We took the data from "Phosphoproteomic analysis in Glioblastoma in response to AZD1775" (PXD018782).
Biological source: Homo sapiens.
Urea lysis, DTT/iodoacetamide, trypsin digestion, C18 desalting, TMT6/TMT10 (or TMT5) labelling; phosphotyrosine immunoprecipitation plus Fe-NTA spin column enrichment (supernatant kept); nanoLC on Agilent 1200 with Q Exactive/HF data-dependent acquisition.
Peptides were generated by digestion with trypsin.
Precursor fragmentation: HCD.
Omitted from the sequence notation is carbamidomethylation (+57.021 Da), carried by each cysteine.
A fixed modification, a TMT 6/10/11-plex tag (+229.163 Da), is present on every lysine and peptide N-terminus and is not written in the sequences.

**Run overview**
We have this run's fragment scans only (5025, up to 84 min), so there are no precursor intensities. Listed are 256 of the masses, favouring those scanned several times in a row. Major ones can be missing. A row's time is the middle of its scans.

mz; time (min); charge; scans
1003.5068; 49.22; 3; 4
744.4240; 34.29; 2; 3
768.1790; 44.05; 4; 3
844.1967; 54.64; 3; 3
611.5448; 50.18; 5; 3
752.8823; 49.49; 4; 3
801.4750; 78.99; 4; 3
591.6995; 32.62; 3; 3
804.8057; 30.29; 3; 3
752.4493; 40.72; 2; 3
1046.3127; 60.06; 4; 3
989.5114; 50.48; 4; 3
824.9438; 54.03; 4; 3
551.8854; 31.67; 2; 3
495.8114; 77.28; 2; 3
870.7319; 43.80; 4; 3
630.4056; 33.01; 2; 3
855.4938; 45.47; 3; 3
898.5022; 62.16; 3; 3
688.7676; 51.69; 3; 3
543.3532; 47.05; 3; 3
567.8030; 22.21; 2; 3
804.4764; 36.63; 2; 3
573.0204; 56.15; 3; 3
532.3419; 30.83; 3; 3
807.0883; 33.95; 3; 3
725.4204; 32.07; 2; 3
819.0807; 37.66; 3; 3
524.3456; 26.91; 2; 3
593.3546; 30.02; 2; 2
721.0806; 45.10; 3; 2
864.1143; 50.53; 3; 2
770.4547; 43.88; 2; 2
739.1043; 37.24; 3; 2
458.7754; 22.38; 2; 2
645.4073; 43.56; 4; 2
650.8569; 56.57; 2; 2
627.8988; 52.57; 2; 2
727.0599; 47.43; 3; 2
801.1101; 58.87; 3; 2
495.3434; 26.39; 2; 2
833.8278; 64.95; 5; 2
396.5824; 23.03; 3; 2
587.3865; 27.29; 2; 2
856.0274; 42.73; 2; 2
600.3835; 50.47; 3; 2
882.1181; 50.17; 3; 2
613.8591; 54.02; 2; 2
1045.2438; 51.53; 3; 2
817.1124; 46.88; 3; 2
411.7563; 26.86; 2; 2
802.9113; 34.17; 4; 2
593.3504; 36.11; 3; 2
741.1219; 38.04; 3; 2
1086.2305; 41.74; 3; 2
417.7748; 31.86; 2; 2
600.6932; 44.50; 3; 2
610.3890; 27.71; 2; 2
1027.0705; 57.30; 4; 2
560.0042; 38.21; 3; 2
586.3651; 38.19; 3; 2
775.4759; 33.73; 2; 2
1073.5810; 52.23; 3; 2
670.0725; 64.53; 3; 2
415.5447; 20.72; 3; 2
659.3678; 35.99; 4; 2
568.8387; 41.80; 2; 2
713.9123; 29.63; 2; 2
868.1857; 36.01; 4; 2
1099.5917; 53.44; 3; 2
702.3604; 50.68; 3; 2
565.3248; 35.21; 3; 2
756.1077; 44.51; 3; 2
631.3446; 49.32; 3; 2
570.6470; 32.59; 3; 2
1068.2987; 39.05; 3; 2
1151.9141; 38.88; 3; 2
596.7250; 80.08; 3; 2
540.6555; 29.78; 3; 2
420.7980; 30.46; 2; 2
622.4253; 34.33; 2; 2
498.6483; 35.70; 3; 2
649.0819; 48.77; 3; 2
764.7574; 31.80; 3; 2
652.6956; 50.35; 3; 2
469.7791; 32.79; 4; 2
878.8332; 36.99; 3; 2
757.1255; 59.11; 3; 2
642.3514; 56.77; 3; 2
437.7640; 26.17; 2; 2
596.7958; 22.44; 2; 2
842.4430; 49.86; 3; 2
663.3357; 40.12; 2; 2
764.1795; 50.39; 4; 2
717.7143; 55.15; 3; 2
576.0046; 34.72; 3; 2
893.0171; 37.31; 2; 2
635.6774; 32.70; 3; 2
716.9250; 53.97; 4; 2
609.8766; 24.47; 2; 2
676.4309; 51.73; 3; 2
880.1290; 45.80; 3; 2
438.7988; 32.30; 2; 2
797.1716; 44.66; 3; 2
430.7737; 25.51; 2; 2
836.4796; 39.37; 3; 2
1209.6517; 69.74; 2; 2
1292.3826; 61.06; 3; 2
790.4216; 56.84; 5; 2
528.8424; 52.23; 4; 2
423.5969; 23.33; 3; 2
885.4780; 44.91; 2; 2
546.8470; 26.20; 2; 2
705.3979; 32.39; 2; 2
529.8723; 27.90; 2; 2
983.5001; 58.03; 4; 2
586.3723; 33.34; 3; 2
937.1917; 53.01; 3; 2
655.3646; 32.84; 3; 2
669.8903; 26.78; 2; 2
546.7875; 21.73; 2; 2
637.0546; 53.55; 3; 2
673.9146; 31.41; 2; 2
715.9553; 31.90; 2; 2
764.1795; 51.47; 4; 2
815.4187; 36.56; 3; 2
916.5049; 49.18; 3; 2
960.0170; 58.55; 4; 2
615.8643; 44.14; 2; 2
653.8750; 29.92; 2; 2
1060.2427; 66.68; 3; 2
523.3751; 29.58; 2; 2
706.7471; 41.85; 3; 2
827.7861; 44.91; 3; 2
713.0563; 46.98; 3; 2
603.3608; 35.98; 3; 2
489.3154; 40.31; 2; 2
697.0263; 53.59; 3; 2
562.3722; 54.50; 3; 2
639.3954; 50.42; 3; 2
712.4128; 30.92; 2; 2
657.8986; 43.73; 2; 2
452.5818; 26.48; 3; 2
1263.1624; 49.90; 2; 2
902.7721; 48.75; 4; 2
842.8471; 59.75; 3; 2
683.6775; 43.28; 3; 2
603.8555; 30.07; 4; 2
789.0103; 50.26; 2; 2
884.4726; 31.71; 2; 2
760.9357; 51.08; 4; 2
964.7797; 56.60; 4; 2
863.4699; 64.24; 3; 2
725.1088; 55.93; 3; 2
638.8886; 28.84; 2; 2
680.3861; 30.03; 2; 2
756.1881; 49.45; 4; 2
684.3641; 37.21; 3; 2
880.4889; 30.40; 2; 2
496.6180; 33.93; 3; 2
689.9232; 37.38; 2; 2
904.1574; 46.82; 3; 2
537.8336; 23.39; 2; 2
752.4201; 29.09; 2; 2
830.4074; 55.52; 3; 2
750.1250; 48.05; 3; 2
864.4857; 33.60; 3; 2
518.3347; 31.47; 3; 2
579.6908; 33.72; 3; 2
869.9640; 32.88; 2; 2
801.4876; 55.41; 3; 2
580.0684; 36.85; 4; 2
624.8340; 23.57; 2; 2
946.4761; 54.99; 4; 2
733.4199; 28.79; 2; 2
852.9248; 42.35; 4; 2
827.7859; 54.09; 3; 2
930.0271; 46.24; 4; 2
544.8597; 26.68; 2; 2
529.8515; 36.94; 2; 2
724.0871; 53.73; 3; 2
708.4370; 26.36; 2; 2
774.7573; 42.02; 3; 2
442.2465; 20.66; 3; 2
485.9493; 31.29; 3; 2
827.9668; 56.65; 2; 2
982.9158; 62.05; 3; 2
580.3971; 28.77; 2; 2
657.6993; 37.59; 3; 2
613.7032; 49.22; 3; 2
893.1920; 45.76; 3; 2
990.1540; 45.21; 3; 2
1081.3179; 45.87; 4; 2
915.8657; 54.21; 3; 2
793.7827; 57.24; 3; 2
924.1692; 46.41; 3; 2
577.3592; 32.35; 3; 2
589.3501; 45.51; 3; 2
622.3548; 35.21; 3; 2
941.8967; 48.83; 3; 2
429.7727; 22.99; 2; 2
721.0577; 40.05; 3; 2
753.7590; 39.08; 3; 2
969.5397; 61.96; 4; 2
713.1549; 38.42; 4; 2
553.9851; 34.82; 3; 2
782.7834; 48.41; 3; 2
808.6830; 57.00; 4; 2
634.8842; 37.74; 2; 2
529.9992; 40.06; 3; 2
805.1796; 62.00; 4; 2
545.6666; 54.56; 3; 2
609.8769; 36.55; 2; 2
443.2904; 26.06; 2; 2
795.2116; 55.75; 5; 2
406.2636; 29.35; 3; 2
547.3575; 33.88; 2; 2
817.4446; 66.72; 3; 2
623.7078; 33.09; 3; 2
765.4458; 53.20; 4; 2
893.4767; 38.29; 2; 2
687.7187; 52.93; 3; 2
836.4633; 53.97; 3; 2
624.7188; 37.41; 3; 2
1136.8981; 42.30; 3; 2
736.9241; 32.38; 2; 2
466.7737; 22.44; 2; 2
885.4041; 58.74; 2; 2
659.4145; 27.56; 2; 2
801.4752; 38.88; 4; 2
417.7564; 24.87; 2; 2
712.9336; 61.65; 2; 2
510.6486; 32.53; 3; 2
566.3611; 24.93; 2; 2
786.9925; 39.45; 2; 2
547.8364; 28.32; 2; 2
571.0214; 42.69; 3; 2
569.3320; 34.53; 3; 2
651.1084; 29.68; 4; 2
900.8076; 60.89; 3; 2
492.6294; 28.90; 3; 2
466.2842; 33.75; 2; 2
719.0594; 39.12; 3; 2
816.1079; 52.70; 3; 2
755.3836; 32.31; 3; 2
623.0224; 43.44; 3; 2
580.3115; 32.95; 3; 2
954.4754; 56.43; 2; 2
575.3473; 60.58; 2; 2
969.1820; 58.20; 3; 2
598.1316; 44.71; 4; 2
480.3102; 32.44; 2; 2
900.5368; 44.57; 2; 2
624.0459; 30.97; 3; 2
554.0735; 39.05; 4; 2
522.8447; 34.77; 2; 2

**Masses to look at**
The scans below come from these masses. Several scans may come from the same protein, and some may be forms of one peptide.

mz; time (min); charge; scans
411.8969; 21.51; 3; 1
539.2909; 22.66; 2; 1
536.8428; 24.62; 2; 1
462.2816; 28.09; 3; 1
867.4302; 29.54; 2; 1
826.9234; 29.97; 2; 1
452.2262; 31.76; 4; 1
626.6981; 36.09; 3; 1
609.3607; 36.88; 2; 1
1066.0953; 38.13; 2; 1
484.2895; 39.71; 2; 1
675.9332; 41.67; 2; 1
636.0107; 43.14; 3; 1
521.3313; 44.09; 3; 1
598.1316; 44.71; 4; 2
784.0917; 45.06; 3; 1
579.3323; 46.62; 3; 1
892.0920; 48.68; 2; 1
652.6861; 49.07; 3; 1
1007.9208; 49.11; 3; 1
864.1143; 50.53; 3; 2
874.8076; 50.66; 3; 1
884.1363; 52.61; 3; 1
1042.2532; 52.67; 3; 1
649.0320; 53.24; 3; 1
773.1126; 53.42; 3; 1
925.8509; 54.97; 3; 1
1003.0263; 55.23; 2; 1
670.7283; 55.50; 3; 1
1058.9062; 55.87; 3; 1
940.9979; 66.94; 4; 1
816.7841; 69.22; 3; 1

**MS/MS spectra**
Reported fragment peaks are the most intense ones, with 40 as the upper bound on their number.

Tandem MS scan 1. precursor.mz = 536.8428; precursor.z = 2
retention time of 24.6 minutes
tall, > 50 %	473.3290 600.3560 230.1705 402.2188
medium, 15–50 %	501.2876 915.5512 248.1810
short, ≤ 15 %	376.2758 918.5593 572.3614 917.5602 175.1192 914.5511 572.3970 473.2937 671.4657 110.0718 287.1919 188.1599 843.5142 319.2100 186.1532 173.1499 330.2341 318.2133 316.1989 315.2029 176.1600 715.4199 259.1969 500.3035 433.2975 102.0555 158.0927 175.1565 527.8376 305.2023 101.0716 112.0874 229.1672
Interpreted peaks: none made
Possible identities: not identified

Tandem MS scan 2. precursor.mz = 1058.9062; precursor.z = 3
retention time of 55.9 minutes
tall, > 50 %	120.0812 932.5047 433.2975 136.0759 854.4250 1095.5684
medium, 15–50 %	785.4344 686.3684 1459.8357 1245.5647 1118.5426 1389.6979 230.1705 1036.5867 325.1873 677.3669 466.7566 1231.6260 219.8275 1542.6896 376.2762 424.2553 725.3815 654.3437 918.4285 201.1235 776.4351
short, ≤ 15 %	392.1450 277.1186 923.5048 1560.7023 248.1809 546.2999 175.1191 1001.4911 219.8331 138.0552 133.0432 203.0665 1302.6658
Interpreted peaks:
y1: 376.2762
y2: 433.2975
y4: 677.3669
y5: 776.4351
y6: 923.5048
y7: 1036.5867
y11: 1459.8357
b4: 686.3684
b5: 785.4344
b6: 932.5047
b7: 1095.5684
PLN internal: 325.1873
PLNV internal: 424.2553
imm F: 120.0812
imm C(cam): 133.0432
imm Y: 136.0759
whole tag: 230.1705
Possible identities:
1) NNIDVFYFSCLIPLNVLFVEDGK (prob. 99%)
Source protein: AP-2 complex subunit beta (AP2B1, P63010)
Likely interfering peptide: GFGYAEFEDLDSLLSALSLNEESLGNR (3+), giving y1 175.1191, y5 546.2999, b4 654.3437, b5 725.3815, b6 854.4250, y8 918.4285, b7 1001.4911, y10 1118.5426, y11 1231.6260, b9 1245.5647, y12 1302.6658, y13 1389.6979, b12 1560.7023

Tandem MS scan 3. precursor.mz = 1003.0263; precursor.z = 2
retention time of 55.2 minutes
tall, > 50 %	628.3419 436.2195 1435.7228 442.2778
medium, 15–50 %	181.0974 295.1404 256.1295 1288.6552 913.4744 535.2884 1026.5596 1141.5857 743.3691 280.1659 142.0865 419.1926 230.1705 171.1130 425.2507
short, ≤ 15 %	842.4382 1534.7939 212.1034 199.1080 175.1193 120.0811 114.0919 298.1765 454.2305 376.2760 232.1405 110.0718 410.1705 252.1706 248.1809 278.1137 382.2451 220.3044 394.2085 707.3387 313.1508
Interpreted peaks: none made
Possible identities: no peptide assigned

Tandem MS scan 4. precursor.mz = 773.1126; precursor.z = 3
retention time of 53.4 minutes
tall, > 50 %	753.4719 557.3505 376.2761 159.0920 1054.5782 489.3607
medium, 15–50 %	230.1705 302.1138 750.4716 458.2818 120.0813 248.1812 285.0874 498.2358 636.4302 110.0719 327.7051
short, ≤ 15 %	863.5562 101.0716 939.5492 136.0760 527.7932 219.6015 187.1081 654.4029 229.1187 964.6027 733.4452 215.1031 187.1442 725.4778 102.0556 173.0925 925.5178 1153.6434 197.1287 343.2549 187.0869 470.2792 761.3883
Interpreted peaks:
y1: 376.2761
y2: 489.3607
y3: 636.4302
y4: 750.4716
y5: 863.5562
y6: 964.6027
b1: 343.2549
b2: 458.2818
b3: 557.3505
b4: 654.4029
b5: 753.4719
b6: 939.5492
b7: 1054.5782
b8: 1153.6434
y4-NH3: 733.4452
a5: 725.4778
AT internal: 173.0925
DV-CO internal: 187.1081
VP internal: 197.1287
DV internal: 215.1031
VE internal: 229.1187
WD internal: 302.1138
PVWD internal: 498.2358
imm E: 102.0556
imm F: 120.0813
imm W: 159.0920
whole tag: 230.1705
Possible identities:
1) LDVPVWDVEATLNFLK (prob. 99%)
Source protein: Sulfhydryl oxidase 1 (QSOX1, O00391)

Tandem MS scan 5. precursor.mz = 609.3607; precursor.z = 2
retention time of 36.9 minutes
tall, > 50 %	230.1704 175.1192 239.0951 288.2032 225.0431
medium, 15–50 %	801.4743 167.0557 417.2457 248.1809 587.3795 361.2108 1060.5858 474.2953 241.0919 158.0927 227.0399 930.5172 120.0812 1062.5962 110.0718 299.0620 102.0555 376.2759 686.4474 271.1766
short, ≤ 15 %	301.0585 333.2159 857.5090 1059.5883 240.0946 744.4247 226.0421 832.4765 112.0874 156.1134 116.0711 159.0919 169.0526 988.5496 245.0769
Interpreted peaks:
y1: 175.1192
y2: 288.2032
y3: 417.2457
y6: 744.4247
y7: 857.5090
b1: 361.2108
b2: 474.2953
b3: 587.3795
b4: 686.4474
b5: 801.4743
b6: 930.5172
y1-NH3: 158.0927
y2-NH3: 271.1766
a1: 333.2159
DE internal: 245.0769
imm E: 102.0555
imm R-NH3: 112.0874
whole tag: 230.1704
Possible identities:
1) MLLVDELR (prob. 99%)
Source protein: ADP-ribosylation factor 4 (ARF4, P18085)

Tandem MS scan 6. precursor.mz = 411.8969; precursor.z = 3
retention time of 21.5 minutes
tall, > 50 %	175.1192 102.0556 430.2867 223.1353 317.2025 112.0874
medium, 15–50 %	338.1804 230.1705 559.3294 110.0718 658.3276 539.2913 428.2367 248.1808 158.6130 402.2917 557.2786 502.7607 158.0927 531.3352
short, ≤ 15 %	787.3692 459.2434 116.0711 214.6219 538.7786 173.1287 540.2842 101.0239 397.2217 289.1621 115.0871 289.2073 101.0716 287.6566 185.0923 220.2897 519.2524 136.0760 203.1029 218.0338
Interpreted peaks:
y1: 175.1192
y3++: 223.1353
y4++: 287.6566
y5++: 338.1804
y7++: 459.2434
b1: 317.2025
b2: 430.2867
b3: 559.3294
y1-NH3: 158.0927
y3-NH3: 428.2367
y3-NH3++: 214.6219
y4-NH3: 557.2786
y5-NH3: 658.3276
y6-NH3: 787.3692
a1: 289.2073
a2: 402.2917
a3: 531.3352
imm E: 102.0556
imm R-NH3: 112.0874
whole tag: 230.1705
Possible identities:
1) SLETENRR (prob. 99%)
Source protein: Keratin, type I cytoskeletal 18 (KRT18, P05783) (or a close relative)

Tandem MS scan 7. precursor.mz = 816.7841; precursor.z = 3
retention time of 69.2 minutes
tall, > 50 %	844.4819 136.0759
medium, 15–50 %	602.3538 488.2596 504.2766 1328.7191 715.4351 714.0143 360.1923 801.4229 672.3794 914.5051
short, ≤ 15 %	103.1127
Interpreted peaks:
y5: 488.2596
y7: 672.3794
y8: 801.4229
y9: 914.5051
y13: 1328.7191
b4: 602.3538
b5: 715.4351
b6: 844.4819
imm Y: 136.0759
Possible identities:
1) MAAVLEYLTAEILELAGNAAR (prob. 90%)
Source protein: Histone H2A type 2-A (H2AC18, Q6FI13) (or a close relative)

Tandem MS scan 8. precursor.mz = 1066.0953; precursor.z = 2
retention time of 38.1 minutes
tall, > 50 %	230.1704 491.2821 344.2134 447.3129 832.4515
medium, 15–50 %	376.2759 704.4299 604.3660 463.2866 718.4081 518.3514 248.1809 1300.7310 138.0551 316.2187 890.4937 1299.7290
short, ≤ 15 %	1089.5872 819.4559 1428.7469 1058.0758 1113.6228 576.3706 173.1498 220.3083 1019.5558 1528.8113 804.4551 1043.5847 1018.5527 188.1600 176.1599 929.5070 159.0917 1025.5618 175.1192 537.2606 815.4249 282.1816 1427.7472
Interpreted peaks:
y1: 376.2759
y2: 447.3129
y3: 518.3514
y4: 704.4299
y5: 819.4559
y6: 890.4937
y7: 1018.5527
y8: 1089.5872
y10: 1299.7290
b1: 344.2134
b2: 491.2821
b3: 604.3660
b4: 718.4081
b5: 832.4515
b6: 929.5070
b8: 1113.6228
b11: 1427.7472
b5-NH3: 815.4249
b7-NH3: 1025.5618
a1: 316.2187
a2: 463.2866
a3: 576.3706
a5: 804.4551
PLA internal: 282.1816
imm W: 159.0917
whole tag: 230.1704
y7 iso1: 1019.5558
Possible identities:
1) NFINNPLAQADWAAK (prob. 99%)
Source protein: Myosin-9 (MYH9, P35579)

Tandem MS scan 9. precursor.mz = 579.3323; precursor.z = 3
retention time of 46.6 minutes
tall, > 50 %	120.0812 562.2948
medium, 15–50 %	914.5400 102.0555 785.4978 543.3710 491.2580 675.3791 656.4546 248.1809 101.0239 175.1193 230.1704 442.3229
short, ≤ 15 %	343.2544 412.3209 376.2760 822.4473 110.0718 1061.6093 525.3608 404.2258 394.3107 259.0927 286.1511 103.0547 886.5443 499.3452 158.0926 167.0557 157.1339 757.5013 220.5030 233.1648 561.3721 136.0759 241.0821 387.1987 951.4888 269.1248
Interpreted peaks:
y1: 175.1193
y3: 404.2258
y4: 491.2580
y5: 562.2948
y6: 675.3791
y7: 822.4473
y8: 951.4888
b1: 343.2544
b2: 442.3229
b3: 543.3710
b4: 656.4546
b5: 785.4978
b6: 914.5400
b7: 1061.6093
y1-NH3: 158.0926
y2-NH3: 286.1511
y3-NH3: 387.1987
b3-H2O: 525.3608
a5: 757.5013
a6: 886.5443
EE-H2O internal: 241.0821
EE internal: 259.0927
imm E: 102.0555
imm F: 120.0812
whole tag: 230.1704
Possible identities:
1) LVTLEEFLASTQR (prob. 99%)
Source protein: Nucleobindin-1 (NUCB1, Q02818)

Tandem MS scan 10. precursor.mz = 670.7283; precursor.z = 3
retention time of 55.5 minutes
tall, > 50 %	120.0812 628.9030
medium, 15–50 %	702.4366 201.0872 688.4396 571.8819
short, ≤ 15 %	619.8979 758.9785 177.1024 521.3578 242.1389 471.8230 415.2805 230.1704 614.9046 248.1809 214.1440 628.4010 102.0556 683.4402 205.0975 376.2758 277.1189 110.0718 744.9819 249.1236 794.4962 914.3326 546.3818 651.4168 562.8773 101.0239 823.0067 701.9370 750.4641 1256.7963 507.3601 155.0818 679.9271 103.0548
Interpreted peaks:
b3++: 415.2805
b4++: 471.8230
b5++: 521.3578
b6++: 571.8819
b7: 1256.7963
b7++: 628.9030
b8++: 702.4366
b9++: 758.9785
b10++: 794.4962
b11++: 823.0067
y2-H2O: 201.0872
b6-H2O++: 562.8773
b7-H2O++: 619.8979
b9-NH3++: 750.4641
GF-CO internal: 177.1024
GF internal: 205.0975
FE-CO internal: 249.1236
FE internal: 277.1189
imm E: 102.0556
imm F: 120.0812
whole tag: 230.1704
Possible identities:
1) LKEIVTNFLAGFEA (prob. 99%)
Source protein: ATP synthase F(1) complex subunit alpha, mitochondrial (ATP5F1A, P25705)

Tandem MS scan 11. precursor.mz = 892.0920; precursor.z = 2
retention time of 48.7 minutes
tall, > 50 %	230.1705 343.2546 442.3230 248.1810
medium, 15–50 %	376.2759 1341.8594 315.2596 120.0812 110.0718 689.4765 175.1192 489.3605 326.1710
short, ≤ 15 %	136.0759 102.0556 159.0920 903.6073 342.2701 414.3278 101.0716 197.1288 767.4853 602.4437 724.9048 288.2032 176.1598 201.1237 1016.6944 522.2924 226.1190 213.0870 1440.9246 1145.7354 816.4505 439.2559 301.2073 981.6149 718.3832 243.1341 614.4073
Interpreted peaks:
y1: 376.2759
y2: 489.3605
y3: 602.4437
y4: 689.4765
y6: 903.6073
y7: 1016.6944
y8: 1145.7354
y10: 1341.8594
y11: 1440.9246
b1: 343.2546
b2: 442.3230
b5: 767.4853
b7: 981.6149
a1: 315.2596
a2: 414.3278
VP internal: 197.1288
IS internal: 201.1237
EI internal: 243.1341
PVE internal: 326.1710
PVEI internal: 439.2559
imm E: 102.0556
whole tag: 230.1705
Possible identities:
1) IVPVEITISLLK (prob. 99%)
Source protein: UMP-CMP kinase (CMPK1, P30085)

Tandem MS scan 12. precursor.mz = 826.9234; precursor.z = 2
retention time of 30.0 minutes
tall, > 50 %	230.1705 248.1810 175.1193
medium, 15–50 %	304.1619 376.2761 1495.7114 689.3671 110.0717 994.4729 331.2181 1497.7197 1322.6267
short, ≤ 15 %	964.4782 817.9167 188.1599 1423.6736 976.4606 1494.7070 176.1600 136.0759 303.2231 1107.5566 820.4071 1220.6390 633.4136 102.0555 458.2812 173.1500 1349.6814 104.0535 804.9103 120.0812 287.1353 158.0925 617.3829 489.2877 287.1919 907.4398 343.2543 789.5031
Interpreted peaks:
y1: 175.1193
y2: 304.1619
y8: 964.4782
y12: 1322.6267
b1: 331.2181
b3: 489.2877
b5: 689.3671
b6: 820.4071
b7: 907.4398
b8: 994.4729
b9: 1107.5566
b10: 1220.6390
b11: 1349.6814
y1-NH3: 158.0925
y2-NH3: 287.1353
b8-H2O: 976.4606
a1: 303.2231
precursor-H2O++: 817.9167
imm E: 102.0555
imm M: 104.0535
whole tag: 230.1705
Possible identities:
1) TGTAEMSSILEER (prob. 99%)
Source protein: ATP synthase F(1) complex subunit alpha, mitochondrial (ATP5F1A, P25705)

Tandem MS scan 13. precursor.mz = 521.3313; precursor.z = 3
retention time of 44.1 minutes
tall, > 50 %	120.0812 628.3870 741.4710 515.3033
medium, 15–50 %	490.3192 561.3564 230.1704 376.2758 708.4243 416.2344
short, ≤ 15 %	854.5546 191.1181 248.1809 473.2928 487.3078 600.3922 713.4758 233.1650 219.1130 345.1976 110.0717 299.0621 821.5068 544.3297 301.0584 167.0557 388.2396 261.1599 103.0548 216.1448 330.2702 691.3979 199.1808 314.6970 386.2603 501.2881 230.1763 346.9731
Interpreted peaks:
y1: 376.2758
y2: 490.3192
y3: 561.3564
y4: 708.4243
y5: 821.5068
b1: 345.1976
b2: 416.2344
b3: 515.3033
b4: 628.3870
b5: 741.4710
b6: 854.5546
y2-NH3: 473.2928
y3-NH3: 544.3297
y4-NH3: 691.3979
a2: 388.2396
a3: 487.3078
a4: 600.3922
a5: 713.4758
FA-CO internal: 191.1181
FA internal: 219.1130
LF-CO internal: 233.1650
LF internal: 261.1599
imm F: 120.0812
whole tag: 230.1704
Possible identities:
1) DAVLLLFANK (prob. 99%)
Source protein: ADP-ribosylation factor 4 (ARF4, P18085)

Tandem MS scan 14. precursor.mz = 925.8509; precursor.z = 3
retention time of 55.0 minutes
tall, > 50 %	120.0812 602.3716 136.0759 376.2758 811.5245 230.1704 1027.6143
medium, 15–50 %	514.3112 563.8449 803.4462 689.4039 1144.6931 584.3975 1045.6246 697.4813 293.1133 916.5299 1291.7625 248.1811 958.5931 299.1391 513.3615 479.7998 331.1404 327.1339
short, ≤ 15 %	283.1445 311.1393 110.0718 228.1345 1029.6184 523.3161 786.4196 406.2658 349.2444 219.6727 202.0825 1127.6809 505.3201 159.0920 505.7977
Interpreted peaks:
y1: 376.2758
y2: 505.3201
y3: 602.3716
y4: 689.4039
y5: 803.4462
y6: 916.5299
y7: 1029.6184
b3: 513.3615
b4: 584.3975
b5: 697.4813
b6: 811.5245
b7: 958.5931
b8: 1045.6246
b9: 1144.6931
b10: 1291.7625
y5-NH3: 786.4196
b8-H2O: 1027.6143
NS internal: 202.0825
LN internal: 228.1345
FY-CO internal: 283.1445
YE internal: 293.1133
YY-CO internal: 299.1391
FY internal: 311.1393
YY internal: 327.1339
imm F: 120.0812
imm Y: 136.0759
whole tag: 230.1704
Possible identities:
1) LGLALNFSVFYYEILNSPEK (prob. 99%)
Source protein: 14-3-3 protein zeta/delta (YWHAZ, P63104) (or a close relative)

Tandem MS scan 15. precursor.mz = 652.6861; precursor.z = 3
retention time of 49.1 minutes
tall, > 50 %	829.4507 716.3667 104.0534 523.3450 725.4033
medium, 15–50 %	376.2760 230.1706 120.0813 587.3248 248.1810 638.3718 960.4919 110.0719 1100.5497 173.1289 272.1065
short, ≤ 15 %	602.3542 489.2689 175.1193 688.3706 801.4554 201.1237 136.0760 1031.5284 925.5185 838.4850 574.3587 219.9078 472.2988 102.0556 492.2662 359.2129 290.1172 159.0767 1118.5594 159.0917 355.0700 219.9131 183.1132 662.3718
Interpreted peaks:
y1: 376.2760
y2: 523.3450
y3: 638.3718
y4: 725.4033
y5: 838.4850
y6: 925.5185
b1: 359.2129
b2: 472.2988
b3: 587.3248
b4: 716.3667
b5: 829.4507
b6: 960.4919
b7: 1031.5284
b8: 1118.5594
b8-H2O: 1100.5497
a4: 688.3706
a5: 801.4554
AS internal: 159.0767
SL-CO internal: 173.1289
SL-H2O internal: 183.1132
SL internal: 201.1237
MAS-H2O internal: 272.1065
MAS internal: 290.1172
imm E: 102.0556
imm M: 104.0534
imm F: 120.0813
whole tag: 230.1706
Possible identities:
1) ELDELMASLSDFK (prob. 99%)
Source protein: Paxillin (PXN, P49023)

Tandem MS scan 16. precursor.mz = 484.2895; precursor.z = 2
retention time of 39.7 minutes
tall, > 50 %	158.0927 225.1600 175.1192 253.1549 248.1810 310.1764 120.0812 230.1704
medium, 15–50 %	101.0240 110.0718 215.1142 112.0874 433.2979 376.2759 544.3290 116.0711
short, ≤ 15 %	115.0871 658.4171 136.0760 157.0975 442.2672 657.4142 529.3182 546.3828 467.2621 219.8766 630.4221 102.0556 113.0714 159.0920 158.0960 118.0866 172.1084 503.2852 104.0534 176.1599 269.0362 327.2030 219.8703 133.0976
Interpreted peaks: none made
Possible identities: not identified

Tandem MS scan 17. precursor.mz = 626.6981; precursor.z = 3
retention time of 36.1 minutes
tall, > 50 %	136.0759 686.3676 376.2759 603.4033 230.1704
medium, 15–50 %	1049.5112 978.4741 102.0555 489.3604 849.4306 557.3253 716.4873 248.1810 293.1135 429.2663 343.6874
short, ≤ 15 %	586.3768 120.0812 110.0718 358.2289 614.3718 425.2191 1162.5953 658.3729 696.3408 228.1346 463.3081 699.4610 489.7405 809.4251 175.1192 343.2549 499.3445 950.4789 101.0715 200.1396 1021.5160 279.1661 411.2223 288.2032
Interpreted peaks:
y1: 376.2759
y2: 489.3604
y3: 603.4033
y4: 716.4873
b1: 358.2289
b2: 429.2663
b3: 557.3253
b4: 686.3676
b5: 849.4306
b6: 978.4741
b7: 1049.5112
b8: 1162.5953
y3-NH3: 586.3768
y4-NH3: 699.4610
a4: 658.3729
a6: 950.4789
a7: 1021.5160
LN-CO internal: 200.1396
LN internal: 228.1346
EY internal: 293.1135
imm Q: 101.0715
imm E: 102.0555
imm Y: 136.0759
whole tag: 230.1704
Possible identities:
1) QAQEYEALLNIK (prob. 99%)
Source protein: Keratin, type I cytoskeletal 18 (KRT18, P05783) (or a close relative)

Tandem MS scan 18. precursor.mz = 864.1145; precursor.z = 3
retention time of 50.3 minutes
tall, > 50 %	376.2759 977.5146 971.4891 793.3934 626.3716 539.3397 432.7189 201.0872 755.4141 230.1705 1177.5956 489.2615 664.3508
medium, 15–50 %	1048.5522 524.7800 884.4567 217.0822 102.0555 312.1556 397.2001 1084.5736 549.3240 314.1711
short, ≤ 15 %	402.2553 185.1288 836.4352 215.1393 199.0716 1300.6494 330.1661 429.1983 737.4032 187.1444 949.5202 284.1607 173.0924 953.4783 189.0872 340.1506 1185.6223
Interpreted peaks:
y1: 376.2759
y2: 539.3397
y3: 626.3716
y4: 755.4141
y5: 884.4567
y6: 971.4891
y7: 1084.5736
y8: 1185.6223
y9: 1300.6494
b2: 402.2553
b3: 549.3240
b4: 664.3508
b5: 793.3934
b7: 977.5146
b8: 1048.5522
b9: 1177.5956
y4-H2O: 737.4032
y6-H2O: 953.4783
a7: 949.5202
EA-CO internal: 173.0924
AI internal: 185.1288
TL-CO internal: 187.1444
DT-CO internal: 189.0872
DT-H2O internal: 199.0716
EA internal: 201.0872
TL internal: 215.1393
DT internal: 217.0822
LDT-H2O internal: 312.1556
EAI internal: 314.1711
LDT internal: 330.1661
DEAI internal: 429.1983
imm E: 102.0555
whole tag: 230.1705
Possible identities:
1) TAFDEAIAELDTLSEESYK (prob. 99%)
Source protein: 14-3-3 protein zeta/delta (YWHAZ, P63104)

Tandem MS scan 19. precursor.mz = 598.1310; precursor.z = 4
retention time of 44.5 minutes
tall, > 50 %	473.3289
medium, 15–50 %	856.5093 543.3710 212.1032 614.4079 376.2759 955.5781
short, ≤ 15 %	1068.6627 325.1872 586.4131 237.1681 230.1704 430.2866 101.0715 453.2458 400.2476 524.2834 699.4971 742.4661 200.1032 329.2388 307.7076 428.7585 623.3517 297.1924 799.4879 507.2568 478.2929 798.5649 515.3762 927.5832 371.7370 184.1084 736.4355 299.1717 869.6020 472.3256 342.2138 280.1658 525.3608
Interpreted peaks:
y1: 376.2759
y2: 473.3289
y2++: 237.1681
y3: 586.4131
y4: 699.4971
y5: 798.5649
y6: 869.6020
b1: 329.2388
b2: 430.2866
b3: 543.3710
b4: 614.4079
b5: 742.4661
b6: 799.4879
b7: 856.5093
b8: 955.5781
b9: 1068.6627
b3-H2O: 525.3608
a3: 515.3762
a8: 927.5832
PN-CO internal: 184.1084
AQ internal: 200.1032
PN internal: 212.1032
QAV internal: 299.1717
LPN internal: 325.1872
PNIQ internal: 453.2458
PNIQA internal: 524.2834
PNIQAV internal: 623.3517
imm Q: 101.0715
whole tag: 230.1704
Possible identities:
1) VTIAQGGVLPNIQAVLLPK (prob. 99%)
Source protein: Histone H2A type 2-A (H2AC18, Q6FI13) (or a close relative)

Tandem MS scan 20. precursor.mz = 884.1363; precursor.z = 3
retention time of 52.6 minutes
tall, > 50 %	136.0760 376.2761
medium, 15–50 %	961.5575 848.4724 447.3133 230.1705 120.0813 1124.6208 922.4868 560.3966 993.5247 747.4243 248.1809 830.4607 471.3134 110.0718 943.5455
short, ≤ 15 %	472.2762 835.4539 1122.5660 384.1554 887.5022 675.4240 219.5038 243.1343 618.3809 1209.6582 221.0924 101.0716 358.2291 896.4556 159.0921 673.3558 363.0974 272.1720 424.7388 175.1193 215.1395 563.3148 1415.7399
Interpreted peaks:
y1: 376.2761
y2: 447.3133
y3: 560.3966
y4: 675.4240
y5: 835.4539
y6: 922.4868
y7: 993.5247
y8: 1122.5660
b1: 358.2291
b2: 471.3134
b3: 618.3809
b4: 747.4243
b5: 848.4724
b6: 961.5575
b7: 1124.6208
b10: 1415.7399
y11-H2O++: 673.3558
b5-H2O: 830.4607
b6-H2O: 943.5455
TI internal: 215.1395
YG internal: 221.0924
LE internal: 243.1343
SCD internal: 363.0974
YYG internal: 384.1554
imm Q: 101.0716
imm F: 120.0813
imm Y: 136.0760
whole tag: 230.1705
Possible identities:
1) QIFETIYYGALEASCDLAK (prob. 99%)
Source protein: Ribonucleoside-diphosphate reductase large subunit (RRM1, P23921)

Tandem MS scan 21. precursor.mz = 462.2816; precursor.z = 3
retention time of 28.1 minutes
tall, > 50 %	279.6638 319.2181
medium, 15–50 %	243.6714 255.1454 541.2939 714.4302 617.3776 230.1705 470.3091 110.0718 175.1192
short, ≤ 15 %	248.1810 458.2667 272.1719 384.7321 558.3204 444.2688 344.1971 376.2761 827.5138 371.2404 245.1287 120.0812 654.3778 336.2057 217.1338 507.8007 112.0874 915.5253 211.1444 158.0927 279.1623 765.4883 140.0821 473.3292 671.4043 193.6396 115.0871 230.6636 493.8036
Interpreted peaks:
y1: 175.1192
y2: 272.1719
y3: 371.2404
y4: 470.3091
y5: 617.3776
y6: 714.4302
y7: 827.5138
b1++: 193.6396
b3: 558.3204
b3++: 279.6638
b4: 671.4043
b4++: 336.2057
b5++: 384.7321
b6: 915.5253
b6++: 458.2667
b7++: 507.8007
y1-NH3: 158.0927
y2-NH3: 255.1454
b3-NH3: 541.2939
b4-NH3: 654.3778
LP internal: 211.1444
PF-CO internal: 217.1338
PF internal: 245.1287
PFV internal: 344.1971
imm R-NH3: 112.0874
imm F: 120.0812
whole tag: 230.1705
Possible identities:
1) RGDLPFVVPR (prob. 99%)
Source protein: Myosin-9 (MYH9, P35579)

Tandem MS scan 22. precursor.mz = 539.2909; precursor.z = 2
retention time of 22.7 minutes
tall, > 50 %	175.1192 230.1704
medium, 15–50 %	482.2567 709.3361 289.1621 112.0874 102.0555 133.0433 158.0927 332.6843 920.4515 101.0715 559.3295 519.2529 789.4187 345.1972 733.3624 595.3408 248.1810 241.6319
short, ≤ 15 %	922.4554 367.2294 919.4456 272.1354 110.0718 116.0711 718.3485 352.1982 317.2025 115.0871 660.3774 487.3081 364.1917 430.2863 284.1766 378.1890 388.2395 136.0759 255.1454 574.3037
Compared with scan 6, the neutral mass is about 156.10 Da lighter. Recurring here: scan 6's b1, b2, b3 and y1.
Interpreted peaks:
y1: 175.1192
y2: 289.1621
y4: 519.2529
b1: 317.2025
b2: 430.2863
b3: 559.3295
b4: 660.3774
b5: 789.4187
y1-NH3: 158.0927
y2-NH3: 272.1354
imm E: 102.0555
imm R-NH3: 112.0874
whole tag: 230.1704
Possible identities:
1) SLETENR (prob. 99%)
Source protein: Keratin, type I cytoskeletal 18 (KRT18, P05783) (or a close relative)

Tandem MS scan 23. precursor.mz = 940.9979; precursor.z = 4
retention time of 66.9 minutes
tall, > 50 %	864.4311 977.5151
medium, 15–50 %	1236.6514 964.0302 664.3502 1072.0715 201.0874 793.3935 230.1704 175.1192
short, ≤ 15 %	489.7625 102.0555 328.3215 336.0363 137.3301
Relative to scan 18, the neutral mass is about 1170.64 Da heavier. Recurring here: that scan's b4, b5 and b7.
Interpreted peaks:
y1: 175.1192
b4: 664.3502
b5: 793.3935
b6: 864.4311
b7: 977.5151
EA internal: 201.0874
imm E: 102.0555
whole tag: 230.1704
Possible identities:
1) TAFDEAIAELDTLSEESYKDSTLIMQLLR (prob. 60%)
2) anything else (prob. 40%)
Source protein: 14-3-3 protein zeta/delta (YWHAZ, P63104), if the peptide is right

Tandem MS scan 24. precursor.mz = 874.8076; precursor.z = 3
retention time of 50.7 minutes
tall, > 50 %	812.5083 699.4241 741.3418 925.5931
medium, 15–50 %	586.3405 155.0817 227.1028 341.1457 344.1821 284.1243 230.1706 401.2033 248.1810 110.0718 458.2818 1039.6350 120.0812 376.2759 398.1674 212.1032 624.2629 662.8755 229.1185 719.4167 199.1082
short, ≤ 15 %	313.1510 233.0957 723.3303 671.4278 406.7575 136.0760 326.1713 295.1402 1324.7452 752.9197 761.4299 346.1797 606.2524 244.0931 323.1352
Interpreted peaks:
y3: 344.1821
y4: 401.2033
y8: 741.3418
b2: 458.2818
b3: 586.3405
b4: 699.4241
b5: 812.5083
b6: 925.5931
b7: 1039.6350
b10: 1324.7452
y2-H2O: 229.1185
y3-H2O: 326.1713
y8-H2O: 723.3303
a4: 671.4278
PG internal: 155.0817
PE-CO internal: 199.1082
PGG internal: 212.1032
PE internal: 227.1028
TM internal: 233.0957
DQ internal: 244.0931
EGP internal: 284.1243
PGGE internal: 341.1457
ITM internal: 346.1797
PGGEG internal: 398.1674
whole tag: 230.1706
Possible identities:
1) LDQILLNGNNITMLVPGGEGPEV (prob. 90%)
Source protein: U6 snRNA-associated Sm-like protein LSm5 (LSM5, Q9Y4Y9)

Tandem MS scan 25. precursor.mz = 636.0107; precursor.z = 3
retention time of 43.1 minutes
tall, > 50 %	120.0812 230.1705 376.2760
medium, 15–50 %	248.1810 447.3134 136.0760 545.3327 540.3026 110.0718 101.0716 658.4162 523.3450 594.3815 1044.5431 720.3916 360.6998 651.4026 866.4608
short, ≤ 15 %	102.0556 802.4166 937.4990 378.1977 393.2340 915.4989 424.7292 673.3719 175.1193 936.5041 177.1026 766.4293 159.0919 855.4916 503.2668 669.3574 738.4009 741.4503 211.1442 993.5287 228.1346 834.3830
Interpreted peaks:
y1: 376.2760
y2: 447.3134
y3: 594.3815
y4: 651.4026
y5: 766.4293
b3: 545.3327
b4: 658.4162
b6: 936.5041
b7: 993.5287
imm F: 120.0812
imm Y: 136.0760
whole tag: 230.1705
Possible identities:
1) MLAIYDGFDGFAK (prob. 99%)
Source protein: ATP-dependent 6-phosphofructokinase, platelet type (PFKP, Q01813)

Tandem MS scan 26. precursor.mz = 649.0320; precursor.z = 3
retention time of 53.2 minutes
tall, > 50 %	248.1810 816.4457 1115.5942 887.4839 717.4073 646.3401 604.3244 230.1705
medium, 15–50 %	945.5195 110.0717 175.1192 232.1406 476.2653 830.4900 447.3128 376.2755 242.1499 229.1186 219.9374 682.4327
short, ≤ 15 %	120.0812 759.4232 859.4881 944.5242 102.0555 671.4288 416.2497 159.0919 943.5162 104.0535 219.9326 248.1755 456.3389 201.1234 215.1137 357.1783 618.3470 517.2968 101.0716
Interpreted peaks:
y1: 175.1192
y2: 232.1406
y4: 476.2653
y5: 604.3244
y6: 717.4073
y7: 830.4900
y8: 945.5195
b1: 416.2497
b2: 517.2968
b3: 646.3401
b4: 759.4232
b5: 816.4457
b6: 887.4839
b8: 1115.5942
y2-NH3: 215.1137
a3: 618.3470
a6: 859.4881
LD-CO internal: 201.1234
LD internal: 229.1186
LQ internal: 242.1499
GALD internal: 357.1783
imm Q: 101.0716
imm E: 102.0555
imm M: 104.0535
imm W: 159.0919
whole tag: 230.1705
Possible identities:
1) WTELGALDILQMLGR (prob. 99%)
Source protein: U5 small nuclear ribonucleoprotein 200 kDa helicase (SNRNP200, O75643)

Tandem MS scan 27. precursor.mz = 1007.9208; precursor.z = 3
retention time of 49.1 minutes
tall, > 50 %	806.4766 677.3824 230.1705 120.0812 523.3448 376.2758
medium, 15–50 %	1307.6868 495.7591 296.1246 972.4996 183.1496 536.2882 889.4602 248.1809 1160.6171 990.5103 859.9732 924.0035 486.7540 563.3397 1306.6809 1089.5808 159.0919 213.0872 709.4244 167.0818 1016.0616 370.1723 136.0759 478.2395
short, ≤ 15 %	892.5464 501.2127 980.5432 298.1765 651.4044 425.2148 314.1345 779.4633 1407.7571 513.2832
Interpreted peaks:
y1: 376.2758
y2: 523.3448
y3: 651.4044
y4: 779.4633
y5: 892.5464
b11++: 859.9732
b13++: 924.0035
b14++: 980.5432
b15++: 1016.0616
imm F: 120.0812
whole tag: 230.1705
Possible identities:
1) AIEALKEFNEDGALAVLQQFK (prob. 90%)
Source protein: Heterogeneous nuclear ribonucleoprotein Q (SYNCRIP, O60506)

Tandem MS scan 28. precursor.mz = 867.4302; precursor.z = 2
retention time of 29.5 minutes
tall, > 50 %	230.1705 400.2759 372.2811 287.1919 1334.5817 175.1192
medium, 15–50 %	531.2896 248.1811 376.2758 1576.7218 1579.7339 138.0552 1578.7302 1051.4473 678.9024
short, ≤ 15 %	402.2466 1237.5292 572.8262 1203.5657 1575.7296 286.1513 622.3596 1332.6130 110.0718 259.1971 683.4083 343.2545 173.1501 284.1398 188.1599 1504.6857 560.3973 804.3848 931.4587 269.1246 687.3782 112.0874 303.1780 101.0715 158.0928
Interpreted peaks:
y1: 175.1192
y2: 303.1780
y3: 402.2466
y4: 531.2896
y7: 804.3848
y9: 1051.4473
y10: 1237.5292
y11: 1334.5817
b1: 287.1919
b2: 400.2759
b4: 683.4083
b9: 1203.5657
b10: 1332.6130
y1-NH3: 158.0928
y2-NH3: 286.1513
a1: 259.1971
a2: 372.2811
PW internal: 284.1398
imm Q: 101.0715
imm R-NH3: 112.0874
whole tag: 230.1705
Possible identities:
1) GLPWSCSADEVQR (prob. 99%)
Source protein: Heterogeneous nuclear ribonucleoprotein H (HNRNPH1, P31943)

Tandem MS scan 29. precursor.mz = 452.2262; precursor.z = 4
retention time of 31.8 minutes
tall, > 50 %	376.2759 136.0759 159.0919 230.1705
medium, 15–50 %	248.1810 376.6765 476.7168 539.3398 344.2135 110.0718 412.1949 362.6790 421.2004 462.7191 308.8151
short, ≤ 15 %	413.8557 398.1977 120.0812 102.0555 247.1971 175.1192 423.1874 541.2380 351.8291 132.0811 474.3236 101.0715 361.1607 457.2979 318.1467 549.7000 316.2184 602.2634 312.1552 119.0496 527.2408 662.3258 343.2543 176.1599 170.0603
Interpreted peaks:
y1: 376.2759
y2: 539.3398
b1: 344.2135
b2: 457.2979
y7-H2O++: 602.2634
a1: 316.2184
imm Q: 101.0715
imm E: 102.0555
imm Y: 136.0759
imm W: 159.0919
whole tag: 230.1705
Possible identities:
1) NLQS(ph)AEEWYK (prob. 85%)
2) anything else (prob. 15%)
Source protein: Alpha-internexin (INA, Q16352)

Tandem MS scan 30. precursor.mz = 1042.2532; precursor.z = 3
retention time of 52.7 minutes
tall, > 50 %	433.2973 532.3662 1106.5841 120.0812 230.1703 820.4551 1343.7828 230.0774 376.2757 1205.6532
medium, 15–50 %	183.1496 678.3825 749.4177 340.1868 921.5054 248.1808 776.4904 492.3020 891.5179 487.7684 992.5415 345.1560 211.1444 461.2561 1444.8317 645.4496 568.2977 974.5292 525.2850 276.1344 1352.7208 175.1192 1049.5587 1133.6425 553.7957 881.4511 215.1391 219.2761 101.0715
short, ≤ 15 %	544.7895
Interpreted peaks:
y1: 376.2757
y2: 433.2973
y3: 532.3662
y4: 645.4496
y5: 776.4904
y6: 891.5179
y8: 1133.6425
y10: 1343.7828
y11: 1444.8317
b2: 492.3020
b3: 678.3825
b4: 749.4177
b5: 820.4551
b6: 921.5054
b7: 992.5415
b8: 1049.5587
b9: 1106.5841
b10: 1205.6532
b11: 1352.7208
b7-H2O: 974.5292
PI-CO internal: 183.1496
PI internal: 211.1444
IT internal: 215.1391
FQ internal: 276.1344
PIE internal: 340.1868
PIEID internal: 568.2977
imm Q: 101.0715
imm F: 120.0812
whole tag: 230.1703
Possible identities:
1) YVWAATAGGVFQSITPIEIDMIVGK (prob. 90%)
Source protein: Profilin-2 (PFN2, P35080)

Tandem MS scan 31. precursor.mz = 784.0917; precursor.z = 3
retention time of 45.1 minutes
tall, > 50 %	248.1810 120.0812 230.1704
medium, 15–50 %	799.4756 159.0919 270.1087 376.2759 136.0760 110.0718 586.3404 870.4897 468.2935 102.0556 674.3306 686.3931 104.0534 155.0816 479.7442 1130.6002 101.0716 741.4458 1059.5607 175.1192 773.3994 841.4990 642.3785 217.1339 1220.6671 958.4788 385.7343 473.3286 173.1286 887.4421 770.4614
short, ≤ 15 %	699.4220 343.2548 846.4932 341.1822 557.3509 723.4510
Interpreted peaks:
y1: 175.1192
y4: 468.2935
y7: 723.4510
y12: 1220.6671
b1: 343.2548
b3: 557.3509
b4: 686.3931
b5: 799.4756
b7: 1059.5607
b8: 1130.6002
PGD internal: 270.1087
imm E: 102.0556
imm M: 104.0534
whole tag: 230.1704
Possible identities:
1) LVDELMEAPGDVEALAPPVR (prob. 90%)
Source protein: Adhesion G protein-coupled receptor E5 (ADGRE5, P48960)
Likely interfering peptide: VEQIAAIAQELNELDYYDSHNVNTR (4+), giving b3 586.3404, b4 699.4220, b5 770.4614, b6 841.4990

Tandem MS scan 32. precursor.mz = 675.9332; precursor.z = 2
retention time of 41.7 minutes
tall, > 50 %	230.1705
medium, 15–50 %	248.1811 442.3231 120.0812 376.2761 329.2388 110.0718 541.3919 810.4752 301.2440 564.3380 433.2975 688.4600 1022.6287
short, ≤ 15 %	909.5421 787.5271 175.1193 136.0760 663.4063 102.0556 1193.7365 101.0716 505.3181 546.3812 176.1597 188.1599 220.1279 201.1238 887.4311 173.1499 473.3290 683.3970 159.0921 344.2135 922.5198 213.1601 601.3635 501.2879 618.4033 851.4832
Interpreted peaks:
y1: 376.2761
y2: 433.2975
y3: 564.3380
y4: 663.4063
y5: 810.4752
y6: 909.5421
y7: 1022.6287
b1: 329.2388
b2: 442.3231
b3: 541.3919
b4: 688.4600
b5: 787.5271
a1: 301.2440
LV internal: 213.1601
imm F: 120.0812
whole tag: 230.1705
Possible identities:
1) VLVFVMGK (prob. 99%)
Source protein: Profilin-2 (PFN2, P35080)

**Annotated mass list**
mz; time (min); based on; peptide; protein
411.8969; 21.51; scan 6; SLETENRR; KRT18 (or a close relative)
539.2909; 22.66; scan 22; SLETENR; KRT18 (or a close relative)
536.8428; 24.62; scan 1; unknown; -
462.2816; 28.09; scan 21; RGDLPFVVPR; MYH9
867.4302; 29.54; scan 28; GLPWSCSADEVQR; HNRNPH1
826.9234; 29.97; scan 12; TGTAEMSSILEER; ATP5F1A
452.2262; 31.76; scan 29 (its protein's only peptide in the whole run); NLQS(ph)AEEWYK; INA (rests on one peptide)
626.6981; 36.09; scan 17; QAQEYEALLNIK; KRT18 (or a close relative)
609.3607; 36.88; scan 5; MLLVDELR; ARF4
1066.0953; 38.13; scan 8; NFINNPLAQADWAAK; MYH9
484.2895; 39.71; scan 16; unknown; -
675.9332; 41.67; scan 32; VLVFVMGK; PFN2
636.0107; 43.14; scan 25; MLAIYDGFDGFAK; PFKP
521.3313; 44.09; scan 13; DAVLLLFANK; ARF4
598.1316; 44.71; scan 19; VTIAQGGVLPNIQAVLLPK; H2AC18 (or a close relative)
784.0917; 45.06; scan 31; LVDELMEAPGDVEALAPPVR; ADGRE5
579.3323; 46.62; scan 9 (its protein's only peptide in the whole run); LVTLEEFLASTQR; NUCB1 (rests on one peptide)
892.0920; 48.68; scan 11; IVPVEITISLLK; CMPK1
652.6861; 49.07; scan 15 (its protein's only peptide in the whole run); ELDELMASLSDFK; PXN (rests on one peptide)
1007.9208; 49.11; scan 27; AIEALKEFNEDGALAVLQQFK; SYNCRIP
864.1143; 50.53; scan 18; TAFDEAIAELDTLSEESYK; YWHAZ
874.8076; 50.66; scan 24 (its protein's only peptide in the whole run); LDQILLNGNNITMLVPGGEGPEV; LSM5 (rests on one peptide)
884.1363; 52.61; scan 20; QIFETIYYGALEASCDLAK; RRM1
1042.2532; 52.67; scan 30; YVWAATAGGVFQSITPIEIDMIVGK; PFN2
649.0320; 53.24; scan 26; WTELGALDILQMLGR; SNRNP200
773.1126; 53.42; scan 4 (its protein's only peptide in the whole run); LDVPVWDVEATLNFLK; QSOX1 (rests on one peptide)
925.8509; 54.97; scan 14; LGLALNFSVFYYEILNSPEK; YWHAZ (or a close relative)
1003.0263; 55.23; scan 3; unknown; -
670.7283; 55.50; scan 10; LKEIVTNFLAGFEA; ATP5F1A
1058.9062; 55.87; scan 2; NNIDVFYFSCLIPLNVLFVEDGK; AP2B1
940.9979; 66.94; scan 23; TAFDEAIAELDTLSEESYKDSTLIMQLLR (uncertain); YWHAZ, if the peptide is right
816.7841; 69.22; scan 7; MAAVLEYLTAEILELAGNAAR; H2AC18 (or a close relative)

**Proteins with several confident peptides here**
- Scans 5 and 13: 2 peptides of ADP-ribosylation factor 4 (ARF4, P18085). These scans cover residues 110-127 of its 180 residues.
- Scans 6, 17 and 22: 3 peptides of Keratin, type I cytoskeletal 18 (KRT18, P05783). These scans cover residues 100-107 and 359-370 of its 430 residues.
- Scans 7 and 19: 2 peptides of Histone H2A type 2-A (H2AC18, Q6FI13). These scans cover residues 52-72 and 101-119 of its 130 residues. Each could also come from a close relative.
- Scans 8 and 21: 2 peptides of Myosin-9 (MYH9, P35579). These scans cover residues 15-29 and 1923-1932 of its 1960 residues.
- Scans 10 and 12: 2 peptides of ATP synthase F(1) complex subunit alpha, mitochondrial (ATP5F1A, P25705). These scans cover residues 46-58 and 540-553 of its 553 residues.
- Scans 14 and 18: 2 peptides of 14-3-3 protein zeta/delta (YWHAZ, P63104). These scans cover residues 168-187 and 194-212 of its 245 residues. 1 of the peptides could also come from a close relative. Scan 23 may belong here too.
- Scans 30 and 32: 2 peptides of Profilin-2 (PFN2, P35080). These scans cover residues 30-54 and 109-116 of its 140 residues.